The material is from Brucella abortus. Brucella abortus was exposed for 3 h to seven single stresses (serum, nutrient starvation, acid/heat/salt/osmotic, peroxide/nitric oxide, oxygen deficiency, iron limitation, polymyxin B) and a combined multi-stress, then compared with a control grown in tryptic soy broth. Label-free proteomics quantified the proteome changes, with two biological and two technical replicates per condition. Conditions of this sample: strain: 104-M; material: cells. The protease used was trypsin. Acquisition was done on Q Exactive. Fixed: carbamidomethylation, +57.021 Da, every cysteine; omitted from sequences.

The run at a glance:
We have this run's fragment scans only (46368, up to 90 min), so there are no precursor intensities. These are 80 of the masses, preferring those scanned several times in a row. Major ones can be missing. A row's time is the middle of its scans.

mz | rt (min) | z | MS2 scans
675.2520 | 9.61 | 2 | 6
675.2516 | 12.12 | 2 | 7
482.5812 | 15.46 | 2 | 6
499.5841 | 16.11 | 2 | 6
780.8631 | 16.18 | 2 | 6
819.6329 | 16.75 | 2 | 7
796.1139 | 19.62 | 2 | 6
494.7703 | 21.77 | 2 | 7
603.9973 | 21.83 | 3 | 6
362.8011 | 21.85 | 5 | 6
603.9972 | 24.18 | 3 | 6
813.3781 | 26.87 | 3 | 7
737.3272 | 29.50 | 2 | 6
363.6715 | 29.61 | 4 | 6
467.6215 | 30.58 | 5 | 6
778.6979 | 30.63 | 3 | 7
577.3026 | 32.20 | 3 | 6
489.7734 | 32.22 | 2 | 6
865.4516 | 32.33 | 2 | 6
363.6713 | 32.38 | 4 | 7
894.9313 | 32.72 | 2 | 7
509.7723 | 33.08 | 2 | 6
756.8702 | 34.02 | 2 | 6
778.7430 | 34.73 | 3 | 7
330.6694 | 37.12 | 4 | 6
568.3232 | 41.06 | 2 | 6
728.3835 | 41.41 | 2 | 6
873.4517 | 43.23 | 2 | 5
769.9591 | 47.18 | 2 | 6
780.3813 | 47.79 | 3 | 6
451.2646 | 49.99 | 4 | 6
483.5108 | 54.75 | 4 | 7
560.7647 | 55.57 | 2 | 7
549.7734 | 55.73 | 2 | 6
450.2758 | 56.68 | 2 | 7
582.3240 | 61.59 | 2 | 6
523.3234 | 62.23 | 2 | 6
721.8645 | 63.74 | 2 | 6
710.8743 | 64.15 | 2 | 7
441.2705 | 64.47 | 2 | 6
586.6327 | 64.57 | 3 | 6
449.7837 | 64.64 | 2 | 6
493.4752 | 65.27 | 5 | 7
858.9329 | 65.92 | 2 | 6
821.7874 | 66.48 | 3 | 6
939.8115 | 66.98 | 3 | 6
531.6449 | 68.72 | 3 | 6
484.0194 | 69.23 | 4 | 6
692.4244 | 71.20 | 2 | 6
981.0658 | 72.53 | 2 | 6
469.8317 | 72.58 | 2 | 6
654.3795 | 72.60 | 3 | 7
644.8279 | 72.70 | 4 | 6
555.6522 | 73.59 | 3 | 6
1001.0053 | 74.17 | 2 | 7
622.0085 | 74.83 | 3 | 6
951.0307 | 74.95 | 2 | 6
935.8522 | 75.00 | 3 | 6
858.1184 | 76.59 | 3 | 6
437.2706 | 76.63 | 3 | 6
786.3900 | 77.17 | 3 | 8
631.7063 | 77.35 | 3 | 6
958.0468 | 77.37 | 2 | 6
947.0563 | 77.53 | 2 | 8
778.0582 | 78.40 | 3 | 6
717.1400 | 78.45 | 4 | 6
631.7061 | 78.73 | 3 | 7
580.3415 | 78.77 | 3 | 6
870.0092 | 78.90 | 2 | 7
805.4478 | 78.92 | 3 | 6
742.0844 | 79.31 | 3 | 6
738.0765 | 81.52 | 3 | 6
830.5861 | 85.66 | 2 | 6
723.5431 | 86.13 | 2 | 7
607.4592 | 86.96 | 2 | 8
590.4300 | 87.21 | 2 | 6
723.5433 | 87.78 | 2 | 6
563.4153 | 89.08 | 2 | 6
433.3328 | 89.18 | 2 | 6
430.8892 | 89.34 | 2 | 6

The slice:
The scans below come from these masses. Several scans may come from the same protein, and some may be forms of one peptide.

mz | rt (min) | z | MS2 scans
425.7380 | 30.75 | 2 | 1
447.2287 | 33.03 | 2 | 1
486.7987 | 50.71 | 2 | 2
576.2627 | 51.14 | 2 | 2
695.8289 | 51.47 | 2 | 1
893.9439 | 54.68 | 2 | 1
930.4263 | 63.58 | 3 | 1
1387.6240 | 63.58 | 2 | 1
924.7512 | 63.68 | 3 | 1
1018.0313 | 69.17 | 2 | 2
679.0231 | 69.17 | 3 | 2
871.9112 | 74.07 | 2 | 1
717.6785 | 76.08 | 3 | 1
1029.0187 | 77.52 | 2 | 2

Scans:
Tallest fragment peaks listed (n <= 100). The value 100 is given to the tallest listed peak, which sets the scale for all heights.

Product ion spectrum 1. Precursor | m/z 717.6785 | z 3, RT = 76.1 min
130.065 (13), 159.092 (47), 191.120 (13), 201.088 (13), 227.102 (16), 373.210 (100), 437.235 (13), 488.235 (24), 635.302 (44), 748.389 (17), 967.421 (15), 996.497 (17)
Explained peaks:
373.210,y3 +PEK
488.235,y4 +D
635.302,y5 +F
748.389,y6 +L
201.088,b2 +EA
227.102,internal PE
159.092,immonium W
Shortlist:
  EALGTDTIDSWDVLFDPEK	fairly confident, 90%
From: Putrescine-binding periplasmic protein (BruAb1_1599, Q57BR1)

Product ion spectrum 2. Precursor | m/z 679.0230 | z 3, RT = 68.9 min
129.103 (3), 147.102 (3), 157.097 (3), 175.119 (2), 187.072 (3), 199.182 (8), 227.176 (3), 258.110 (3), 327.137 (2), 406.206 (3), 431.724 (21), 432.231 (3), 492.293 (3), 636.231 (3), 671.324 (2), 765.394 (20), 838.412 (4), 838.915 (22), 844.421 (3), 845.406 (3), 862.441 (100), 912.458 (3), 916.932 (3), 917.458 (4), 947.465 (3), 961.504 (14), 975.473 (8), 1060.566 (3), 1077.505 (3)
Explained peaks:
175.119,y1 +R
492.293,y4 +FLG
765.394,y7 +SGE
862.441,y8 +P
431.724,y8++
961.504,y9 +V
1060.566,y10 +V
227.176,b2 +LL
975.473,b10
844.421,y8-H2O
845.406,y8-NH3
199.182,a2
187.072,internal GE
Shortlist:
  LLAGGN(deam)GYDLVVPSGEFLGR	fairly confident, 90%
From: Putrescine-binding periplasmic protein (BruAb1_1599, Q57BR1)

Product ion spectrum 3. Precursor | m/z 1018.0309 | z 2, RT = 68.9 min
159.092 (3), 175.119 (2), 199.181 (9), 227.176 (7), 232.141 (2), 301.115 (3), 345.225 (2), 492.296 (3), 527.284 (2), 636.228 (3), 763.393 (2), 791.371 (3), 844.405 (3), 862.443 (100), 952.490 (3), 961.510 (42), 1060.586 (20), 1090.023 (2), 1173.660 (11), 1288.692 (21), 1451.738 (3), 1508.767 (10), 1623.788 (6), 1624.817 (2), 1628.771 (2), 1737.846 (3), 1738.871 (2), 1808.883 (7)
Same neutral mass as scan 2, in a different charge state and at about the same time. Recurring here: scan 2's b2, y1, y4, y8, y9 and y10.
Explained peaks:
175.119,y1 +R
232.141,y2 +G
345.225,y3 +L
492.296,y4 +F
862.443,y8
961.510,y9 +V
1060.586,y10 +V
1173.660,y11 +L
1288.692,y12 +D
1451.738,y13 +Y
1508.767,y14 +G
1623.788,y15 +N(deam)
1737.846,y17 +GG
1808.883,y18 +A
227.176,b2 +LL
527.284,b6
952.490,y19-H2O++
199.181,a2
301.115,internal AGGN(deam)
Shortlist:
  LLAGGN(deam)GYDLVVPSGEFLGR	confident, 98%
From: Putrescine-binding periplasmic protein (BruAb1_1599, Q57BR1)

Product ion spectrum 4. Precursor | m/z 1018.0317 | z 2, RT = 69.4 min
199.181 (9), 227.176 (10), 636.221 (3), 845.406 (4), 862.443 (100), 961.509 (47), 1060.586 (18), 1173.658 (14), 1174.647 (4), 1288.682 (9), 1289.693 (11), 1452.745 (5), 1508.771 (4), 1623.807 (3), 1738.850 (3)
The same precursor as scan 3. Shared peaks include scan 3's b2, y8, y9, y10, y11, y12, y14 and y15.
Explained peaks:
862.443,y8
961.509,y9 +V
1060.586,y10 +V
1173.658,y11 +L
1288.682,y12 +D
1508.771,y14 +GY
1623.807,y15 +N(deam)
227.176,b2 +LL
845.406,y8-NH3
199.181,a2
1289.693,y12 isotope
Shortlist:
  LLAGGN(deam)GYDLVVPSGEFLGR	fairly confident, 90%
From: Putrescine-binding periplasmic protein (BruAb1_1599, Q57BR1)

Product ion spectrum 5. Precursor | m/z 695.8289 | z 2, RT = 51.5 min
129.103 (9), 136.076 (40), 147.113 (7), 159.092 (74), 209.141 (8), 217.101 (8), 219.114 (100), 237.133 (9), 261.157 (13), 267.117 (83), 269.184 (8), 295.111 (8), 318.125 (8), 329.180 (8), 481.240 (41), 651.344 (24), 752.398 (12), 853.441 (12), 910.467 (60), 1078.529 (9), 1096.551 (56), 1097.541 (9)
Explained peaks:
147.113,y1 +K
261.157,y2 +N
481.240,y4 +GY
651.344,y6 +GI
752.398,y7 +T
853.441,y8 +T
910.467,y9 +G
1096.551,y10 +W
295.111,b2 +YM
129.103,y1-H2O
1078.529,y10-H2O
267.117,a2
318.125,internal MW
329.180,internal TGIG
136.076,immonium Y
159.092,immonium W
Shortlist:
  YMWGTTGIGYNK	confident, 99%
From: Putrescine-binding periplasmic protein (BruAb1_1599, Q57BR1)

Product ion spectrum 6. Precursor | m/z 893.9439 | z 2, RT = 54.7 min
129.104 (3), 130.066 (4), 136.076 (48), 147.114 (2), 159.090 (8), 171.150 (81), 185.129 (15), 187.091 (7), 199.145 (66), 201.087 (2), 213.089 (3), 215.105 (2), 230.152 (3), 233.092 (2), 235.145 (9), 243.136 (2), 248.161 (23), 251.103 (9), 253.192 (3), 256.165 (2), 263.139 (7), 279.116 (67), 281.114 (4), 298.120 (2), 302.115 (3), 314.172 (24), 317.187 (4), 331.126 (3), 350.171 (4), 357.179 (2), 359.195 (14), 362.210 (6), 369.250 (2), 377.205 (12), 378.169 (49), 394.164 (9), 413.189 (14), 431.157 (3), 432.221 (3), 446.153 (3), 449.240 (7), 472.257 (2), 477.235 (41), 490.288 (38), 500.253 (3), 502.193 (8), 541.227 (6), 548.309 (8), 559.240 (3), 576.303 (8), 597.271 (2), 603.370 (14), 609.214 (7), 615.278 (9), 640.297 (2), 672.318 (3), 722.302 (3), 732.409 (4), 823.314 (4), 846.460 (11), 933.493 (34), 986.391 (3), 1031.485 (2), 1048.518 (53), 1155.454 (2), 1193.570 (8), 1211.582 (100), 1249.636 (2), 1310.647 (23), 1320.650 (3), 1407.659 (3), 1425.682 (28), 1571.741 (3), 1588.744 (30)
Explained peaks:
147.114,y1 +K
248.161,y2 +T
377.205,y3 +E
490.288,y4 +L
603.370,y5 +I
732.409,y6 +E
846.460,y7 +N
933.493,y8 +S
1048.518,y9 +D
1211.582,y10 +Y
1310.647,y11 +V
1425.682,y12 +D
1588.744,y13 +Y
199.145,b2 +VV
362.210,b3 +Y
477.235,b4 +D
576.303,b5 +V
129.104,y1-H2O
230.152,y2-H2O
359.195,y3-H2O
1031.485,y9-NH3
1193.570,y10-H2O
1407.659,y12-H2O
171.150,a2
449.240,a4
548.309,a5
215.105,internal DV
235.145,internal VY-CO
243.136,internal EI
263.139,internal VY
331.126,internal SNE
357.179,internal NEI
378.169,internal VYD
446.153,internal DSNE
541.227,internal YDVY
136.076,immonium Y
Shortlist:
  VVYDVYDSNEILETK	confident, 99%
From: Putrescine-binding periplasmic protein (BruAb1_1599, Q57BR1)

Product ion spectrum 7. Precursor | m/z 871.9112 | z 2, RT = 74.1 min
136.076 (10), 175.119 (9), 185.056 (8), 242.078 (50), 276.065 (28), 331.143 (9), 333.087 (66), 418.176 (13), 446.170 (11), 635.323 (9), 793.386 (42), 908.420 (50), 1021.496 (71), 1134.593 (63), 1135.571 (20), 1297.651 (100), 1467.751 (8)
Explained peaks:
175.119,y1 +R
635.323,y5
793.386,y7 +SA
908.420,y8 +D
1021.496,y9 +L
1134.593,y10 +L
1297.651,y11 +Y
1467.751,y13 +GI
276.065,b2 +DC
333.087,b3 +G
446.170,b4 +I
418.176,a4
331.143,internal CGI
136.076,immonium Y
Shortlist:
  DCGIYLLDSASEMLR	confident, 99%
From: Putrescine-binding periplasmic protein (BruAb1_1599, Q57BR1)

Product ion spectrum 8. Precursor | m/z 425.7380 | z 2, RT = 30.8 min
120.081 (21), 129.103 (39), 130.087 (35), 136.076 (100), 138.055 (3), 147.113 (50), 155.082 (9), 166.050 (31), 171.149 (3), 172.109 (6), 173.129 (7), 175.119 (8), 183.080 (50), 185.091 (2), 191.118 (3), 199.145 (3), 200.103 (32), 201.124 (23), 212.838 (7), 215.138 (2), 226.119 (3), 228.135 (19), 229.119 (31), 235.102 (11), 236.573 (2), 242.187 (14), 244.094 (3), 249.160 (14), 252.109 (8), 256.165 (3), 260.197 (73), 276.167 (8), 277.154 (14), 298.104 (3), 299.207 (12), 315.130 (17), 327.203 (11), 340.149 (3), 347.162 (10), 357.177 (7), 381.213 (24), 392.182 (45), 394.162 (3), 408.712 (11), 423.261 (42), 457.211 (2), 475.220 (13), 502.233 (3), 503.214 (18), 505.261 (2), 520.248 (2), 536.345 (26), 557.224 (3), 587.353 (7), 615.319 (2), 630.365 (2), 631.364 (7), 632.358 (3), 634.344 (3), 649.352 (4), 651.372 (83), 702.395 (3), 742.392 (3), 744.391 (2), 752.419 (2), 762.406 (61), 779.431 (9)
Explained peaks:
147.113,y1 +K
260.197,y2 +L
423.261,y3 +Y
536.345,y4 +L
651.372,y5 +D
779.431,y6 +Q
200.103,b2 +AQ
315.130,b3 +D
129.103,y1-H2O
130.087,y1-NH3
242.187,y2-H2O
634.344,y5-NH3
762.406,y6-NH3
381.213,y6-H2O++
298.104,b3-NH3
172.109,a2
201.124,internal DL-CO
229.119,internal DL
244.094,internal QD
249.160,internal LY-CO
277.154,internal LY
357.177,internal QDL
392.182,internal DLY
136.076,immonium Y
Shortlist:
  AQDLYLK	confident, 99%
From: Putrescine-binding periplasmic protein (BruAb1_1599, Q57BR1)

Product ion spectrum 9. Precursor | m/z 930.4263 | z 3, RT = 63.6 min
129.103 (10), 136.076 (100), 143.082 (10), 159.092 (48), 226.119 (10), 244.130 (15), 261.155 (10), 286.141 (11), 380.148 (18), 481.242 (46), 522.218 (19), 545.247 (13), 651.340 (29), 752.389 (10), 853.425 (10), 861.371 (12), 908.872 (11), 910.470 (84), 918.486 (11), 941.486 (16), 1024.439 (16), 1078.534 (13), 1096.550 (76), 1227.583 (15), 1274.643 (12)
Explained peaks:
261.155,y2 +NK
481.242,y4 +GY
651.340,y6 +GI
752.389,y7 +T
853.425,y8 +T
910.470,y9 +G
1096.550,y10 +W
1227.583,y11 +M
143.082,b2 +AA
244.130,b3 +T
522.218,b5 +YD
129.103,y1-H2O
1078.534,y10-H2O
226.119,b3-H2O
380.148,internal TYD
136.076,immonium Y
159.092,immonium W
Shortlist:
  AATYDP(ox)GNEYSVNYMWGTTGIGYNK isolated at M+1	tentative, 60%
  AATYDPGNEYSVNYM(ox)WGTTGIGYNK isolated at M+1	doubtful, 25%
The peaks do not settle the modification site.
From: Putrescine-binding periplasmic protein (BruAb1_1599, Q57BR1)

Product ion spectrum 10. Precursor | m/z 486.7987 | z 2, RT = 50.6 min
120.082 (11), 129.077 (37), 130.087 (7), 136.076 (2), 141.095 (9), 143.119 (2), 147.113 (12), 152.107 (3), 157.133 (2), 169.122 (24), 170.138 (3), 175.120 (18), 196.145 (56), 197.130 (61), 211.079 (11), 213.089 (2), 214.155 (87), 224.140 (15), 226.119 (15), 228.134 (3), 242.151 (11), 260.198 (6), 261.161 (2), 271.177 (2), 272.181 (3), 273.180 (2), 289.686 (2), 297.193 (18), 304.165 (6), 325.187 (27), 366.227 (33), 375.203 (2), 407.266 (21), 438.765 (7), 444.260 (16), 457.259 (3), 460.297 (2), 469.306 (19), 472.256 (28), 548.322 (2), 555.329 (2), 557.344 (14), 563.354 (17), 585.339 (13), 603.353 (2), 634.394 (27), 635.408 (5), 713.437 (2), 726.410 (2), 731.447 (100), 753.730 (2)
Explained peaks:
147.113,y1 +K
260.198,y2 +L
407.266,y3 +F
563.354,y5 +GV
634.394,y6 +A
731.447,y7 +P
366.227,y7++
242.151,b2 +QI
130.087,y1-NH3
224.140,b2-H2O
548.322,b6-H2O
214.155,a2
226.119,internal PAG
228.134,internal AGV
261.161,internal FL
304.165,internal GVF
325.187,internal PAGV
375.203,internal AGVF
472.256,internal PAGVF
585.339,internal PAGVFL
120.082,immonium F
Shortlist:
  QIPAGVFLK	confident, 99%
From: Putrescine-binding periplasmic protein (BruAb1_1599, Q57BR1)

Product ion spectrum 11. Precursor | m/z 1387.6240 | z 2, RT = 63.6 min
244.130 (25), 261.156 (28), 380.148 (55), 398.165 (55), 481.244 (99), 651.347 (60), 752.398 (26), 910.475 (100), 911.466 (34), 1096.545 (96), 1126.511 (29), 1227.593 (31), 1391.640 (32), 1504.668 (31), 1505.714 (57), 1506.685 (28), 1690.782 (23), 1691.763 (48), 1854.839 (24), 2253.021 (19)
Explained peaks:
261.156,y2 +NK
481.244,y4 +GY
651.347,y6 +GI
752.398,y7 +T
910.475,y9 +GT
1096.545,y10 +W
1227.593,y11 +M
1504.668,y13 +NY
1690.782,y15 +SV
244.130,b3 +AAT
380.148,internal TYD
398.165,internal PGNE
Shortlist:
  AATYDPGNEYSVNYMWGTTGIGYNK isolated at M+2	fairly confident, 85%
From: Putrescine-binding periplasmic protein (BruAb1_1599, Q57BR1)

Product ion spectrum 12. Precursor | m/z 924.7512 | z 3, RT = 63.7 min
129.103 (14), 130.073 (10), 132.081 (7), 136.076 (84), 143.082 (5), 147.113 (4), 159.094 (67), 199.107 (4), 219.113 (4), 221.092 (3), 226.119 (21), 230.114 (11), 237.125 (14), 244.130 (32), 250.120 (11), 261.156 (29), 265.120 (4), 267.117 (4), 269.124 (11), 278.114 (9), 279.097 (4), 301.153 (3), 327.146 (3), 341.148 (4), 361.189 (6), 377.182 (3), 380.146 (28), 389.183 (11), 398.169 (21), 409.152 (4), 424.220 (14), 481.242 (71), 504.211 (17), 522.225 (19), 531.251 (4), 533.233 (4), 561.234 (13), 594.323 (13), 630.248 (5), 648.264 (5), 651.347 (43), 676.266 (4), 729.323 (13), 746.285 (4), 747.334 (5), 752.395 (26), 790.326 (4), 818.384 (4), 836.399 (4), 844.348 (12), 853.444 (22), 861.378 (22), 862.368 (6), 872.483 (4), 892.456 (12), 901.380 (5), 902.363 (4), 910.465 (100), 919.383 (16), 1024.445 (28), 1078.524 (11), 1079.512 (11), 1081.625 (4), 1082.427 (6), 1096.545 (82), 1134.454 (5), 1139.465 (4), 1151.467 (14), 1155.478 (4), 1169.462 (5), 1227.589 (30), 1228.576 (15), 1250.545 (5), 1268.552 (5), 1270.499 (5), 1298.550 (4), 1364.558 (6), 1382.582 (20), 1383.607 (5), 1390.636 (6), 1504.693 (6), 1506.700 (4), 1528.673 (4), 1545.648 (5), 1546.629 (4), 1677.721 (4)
Relative to scan 5, this peptide measures about 1381.59 Da heavier. Recurring here: that scan's y1, y2, y4, y6, y7, y8, y9 and y10.
Explained peaks:
147.113,y1 +K
261.156,y2 +N
424.220,y3 +Y
481.242,y4 +G
594.323,y5 +I
651.347,y6 +G
752.395,y7 +T
853.444,y8 +T
910.465,y9 +G
1096.545,y10 +W
1227.589,y11 +M
1390.636,y12 +Y
1504.693,y13 +N
143.082,b2 +AA
244.130,b3 +T
522.225,b5 +YD
919.383,b9
1268.552,b12 +YSV
1382.582,b13 +N
1545.648,b14 +Y
129.103,y1-H2O
892.456,y9-H2O
1078.524,y10-H2O
1079.512,y10-NH3
226.119,b3-H2O
389.183,b4-H2O
504.211,b5-H2O
901.380,b9-H2O
902.363,b9-NH3
1151.467,b11-H2O
1250.545,b12-H2O
221.092,internal GY
237.125,internal TY-CO
250.120,internal NY-CO
265.120,internal TY
269.124,internal PGN
278.114,internal NY
279.097,internal YD
301.153,internal SVN
377.182,internal VNY
380.146,internal TYD
398.169,internal PGNE
409.152,internal NYM
561.234,internal PGNEY
648.264,internal PGNEYS
136.076,immonium Y
159.094,immonium W
Shortlist:
  AATYDPGNEYSVNYMWGTTGIGYNK	confident, 99%
From: Putrescine-binding periplasmic protein (BruAb1_1599, Q57BR1)

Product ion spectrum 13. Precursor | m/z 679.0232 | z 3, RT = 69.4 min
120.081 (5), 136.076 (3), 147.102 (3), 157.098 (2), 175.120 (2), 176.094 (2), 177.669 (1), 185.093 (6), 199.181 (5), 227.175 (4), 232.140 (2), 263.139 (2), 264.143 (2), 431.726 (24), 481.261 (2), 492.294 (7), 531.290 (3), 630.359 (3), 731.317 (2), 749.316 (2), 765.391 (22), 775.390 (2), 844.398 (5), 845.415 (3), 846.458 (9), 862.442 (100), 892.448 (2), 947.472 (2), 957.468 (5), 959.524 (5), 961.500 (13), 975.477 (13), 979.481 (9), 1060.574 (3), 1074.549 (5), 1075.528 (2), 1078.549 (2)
Same neutral mass as scan 3, in a different charge state. Shared peaks include scan 3's b2, y1, y2, y4, y8, y9 and y10.
Explained peaks:
175.120,y1 +R
232.140,y2 +G
492.294,y4 +FL
765.391,y7 +SGE
862.442,y8 +P
431.726,y8++
961.500,y9 +V
481.261,y9++
1060.574,y10 +V
227.175,b2 +LL
975.477,b10
1074.549,b11 +V
845.415,y8-NH3
957.468,b10-H2O
199.181,a2
157.098,internal PS-CO
185.093,internal PS
120.081,immonium F
136.076,immonium Y
Shortlist:
  LLAGGN(deam)GYDLVVPSGEFLGR	fairly confident, 90%
From: Putrescine-binding periplasmic protein (BruAb1_1599, Q57BR1)

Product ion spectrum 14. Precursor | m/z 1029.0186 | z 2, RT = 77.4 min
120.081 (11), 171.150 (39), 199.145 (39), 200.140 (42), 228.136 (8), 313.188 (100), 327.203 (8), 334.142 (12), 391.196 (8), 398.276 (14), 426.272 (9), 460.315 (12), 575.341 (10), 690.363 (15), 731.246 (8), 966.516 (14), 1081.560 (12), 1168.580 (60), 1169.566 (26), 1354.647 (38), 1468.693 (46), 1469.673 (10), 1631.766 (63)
Explained peaks:
460.315,y4
575.341,y5 +D
690.363,y6 +D
966.516,y8 +YI
1081.560,y9 +D
1168.580,y10 +S
1354.647,y11 +W
1468.693,y12 +N
1631.766,y13 +Y
199.145,b2 +VV
313.188,b3 +N
426.272,b4 +I
171.150,a2
398.276,a4
200.140,internal NI-CO
228.136,internal NI
327.203,internal VNI
391.196,internal NIY
Shortlist:
  VVNIYNWSDYIDDSILK	confident, 99%
From: Putrescine-binding periplasmic protein (BruAb1_1599, Q57BR1)

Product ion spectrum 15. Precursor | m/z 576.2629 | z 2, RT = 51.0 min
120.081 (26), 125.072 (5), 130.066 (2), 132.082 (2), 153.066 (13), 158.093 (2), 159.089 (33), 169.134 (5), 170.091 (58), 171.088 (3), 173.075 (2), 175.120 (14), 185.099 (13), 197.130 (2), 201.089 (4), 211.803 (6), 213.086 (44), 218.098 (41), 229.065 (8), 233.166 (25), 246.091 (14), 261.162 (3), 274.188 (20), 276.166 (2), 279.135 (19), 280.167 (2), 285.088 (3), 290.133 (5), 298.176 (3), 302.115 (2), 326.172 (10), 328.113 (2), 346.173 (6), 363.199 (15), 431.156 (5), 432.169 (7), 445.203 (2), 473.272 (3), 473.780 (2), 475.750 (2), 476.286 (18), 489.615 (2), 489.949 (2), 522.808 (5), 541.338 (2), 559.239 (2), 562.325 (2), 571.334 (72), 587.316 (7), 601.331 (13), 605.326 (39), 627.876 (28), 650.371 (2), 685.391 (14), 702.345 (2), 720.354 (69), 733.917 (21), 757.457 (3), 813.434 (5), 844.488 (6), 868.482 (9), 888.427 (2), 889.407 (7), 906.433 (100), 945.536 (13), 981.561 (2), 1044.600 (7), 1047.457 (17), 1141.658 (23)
Explained peaks:
175.120,y1 +R
276.166,y2 +T
363.199,y3 +S
476.286,y4 +I
605.326,y5 +E
720.354,y6 +D
906.433,y7 +W
246.091,b2 +NM
432.169,b3 +W
158.093,y1-NH3
346.173,y3-NH3
587.316,y5-H2O
702.345,y6-H2O
888.427,y7-H2O
889.407,y7-NH3
445.203,y7-NH3++
229.065,b2-NH3
218.098,a2
302.115,internal WD
431.156,internal WDE
Shortlist:
  NMWDEISTR	confident, 99%
From: Putrescine-binding periplasmic protein (BruAb1_1599, Q57BR1)

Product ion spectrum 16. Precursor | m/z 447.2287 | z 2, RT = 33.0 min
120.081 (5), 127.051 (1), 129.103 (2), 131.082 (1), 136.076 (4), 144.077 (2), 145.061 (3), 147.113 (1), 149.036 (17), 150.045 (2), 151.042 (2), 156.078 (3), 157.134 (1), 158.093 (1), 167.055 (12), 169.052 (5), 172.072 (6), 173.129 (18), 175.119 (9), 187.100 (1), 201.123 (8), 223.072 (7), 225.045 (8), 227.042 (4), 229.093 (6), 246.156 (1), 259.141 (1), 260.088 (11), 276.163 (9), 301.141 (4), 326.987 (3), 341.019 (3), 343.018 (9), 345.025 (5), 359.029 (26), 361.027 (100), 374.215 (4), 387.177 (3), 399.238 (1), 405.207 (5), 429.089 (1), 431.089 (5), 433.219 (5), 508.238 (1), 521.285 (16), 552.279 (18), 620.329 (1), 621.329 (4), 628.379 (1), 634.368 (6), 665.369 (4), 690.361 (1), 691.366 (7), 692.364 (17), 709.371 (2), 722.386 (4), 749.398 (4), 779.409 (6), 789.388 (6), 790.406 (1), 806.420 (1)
Explained peaks:
175.119,y1 +R
246.156,y2 +A
374.215,y3 +Q
521.285,y4 +F
634.368,y5 +I
749.398,y6 +D
806.420,y7 +G
145.061,b2 +SG
260.088,b3 +D
158.093,y1-NH3
789.388,y7-NH3
127.051,b2-H2O
120.081,immonium F
Shortlist:
  SGDIFQAR	confident, 99%
From: Putrescine-binding periplasmic protein (BruAb1_1599, Q57BR1)

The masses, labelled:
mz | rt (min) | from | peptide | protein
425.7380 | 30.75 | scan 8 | AQDLYLK | Putrescine-binding periplasmic protein (Q57BR1)
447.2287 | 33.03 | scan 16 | SGDIFQAR | Putrescine-binding periplasmic protein (Q57BR1)
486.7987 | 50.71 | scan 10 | QIPAGVFLK | Putrescine-binding periplasmic protein (Q57BR1)
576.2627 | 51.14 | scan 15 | NMWDEISTR | Putrescine-binding periplasmic protein (Q57BR1)
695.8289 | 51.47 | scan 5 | YMWGTTGIGYNK | Putrescine-binding periplasmic protein (Q57BR1)
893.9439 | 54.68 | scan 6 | VVYDVYDSNEILETK | Putrescine-binding periplasmic protein (Q57BR1)
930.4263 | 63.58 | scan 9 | AATYDP(ox)GNEYSVNYMWGTTGIGYNK isolated at M+1 (site uncertain) | Putrescine-binding periplasmic protein (Q57BR1)
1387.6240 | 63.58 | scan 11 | AATYDPGNEYSVNYMWGTTGIGYNK isolated at M+2 | Putrescine-binding periplasmic protein (Q57BR1)
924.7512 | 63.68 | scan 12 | AATYDPGNEYSVNYMWGTTGIGYNK | Putrescine-binding periplasmic protein (Q57BR1)
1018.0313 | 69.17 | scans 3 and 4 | LLAGGN(deam)GYDLVVPSGEFLGR | Putrescine-binding periplasmic protein (Q57BR1)
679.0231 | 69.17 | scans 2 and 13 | LLAGGN(deam)GYDLVVPSGEFLGR | Putrescine-binding periplasmic protein (Q57BR1)
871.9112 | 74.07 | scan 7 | DCGIYLLDSASEMLR | Putrescine-binding periplasmic protein (Q57BR1)
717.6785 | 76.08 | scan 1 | EALGTDTIDSWDVLFDPEK | Putrescine-binding periplasmic protein (Q57BR1)
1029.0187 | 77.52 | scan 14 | VVNIYNWSDYIDDSILK | Putrescine-binding periplasmic protein (Q57BR1)

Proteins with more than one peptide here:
- Scans 1, 2, 3, 4, 5, 6, 7, 8, 9, 10, 11, 12, 13, 14, 15 and 16: 11 peptides of Putrescine-binding periplasmic protein (BruAb1_1599, Q57BR1). These scans cover residues 30-46, 56-99, 110-143, 148-166, 172-186, 207-213 and 242-249 of its 367 residues.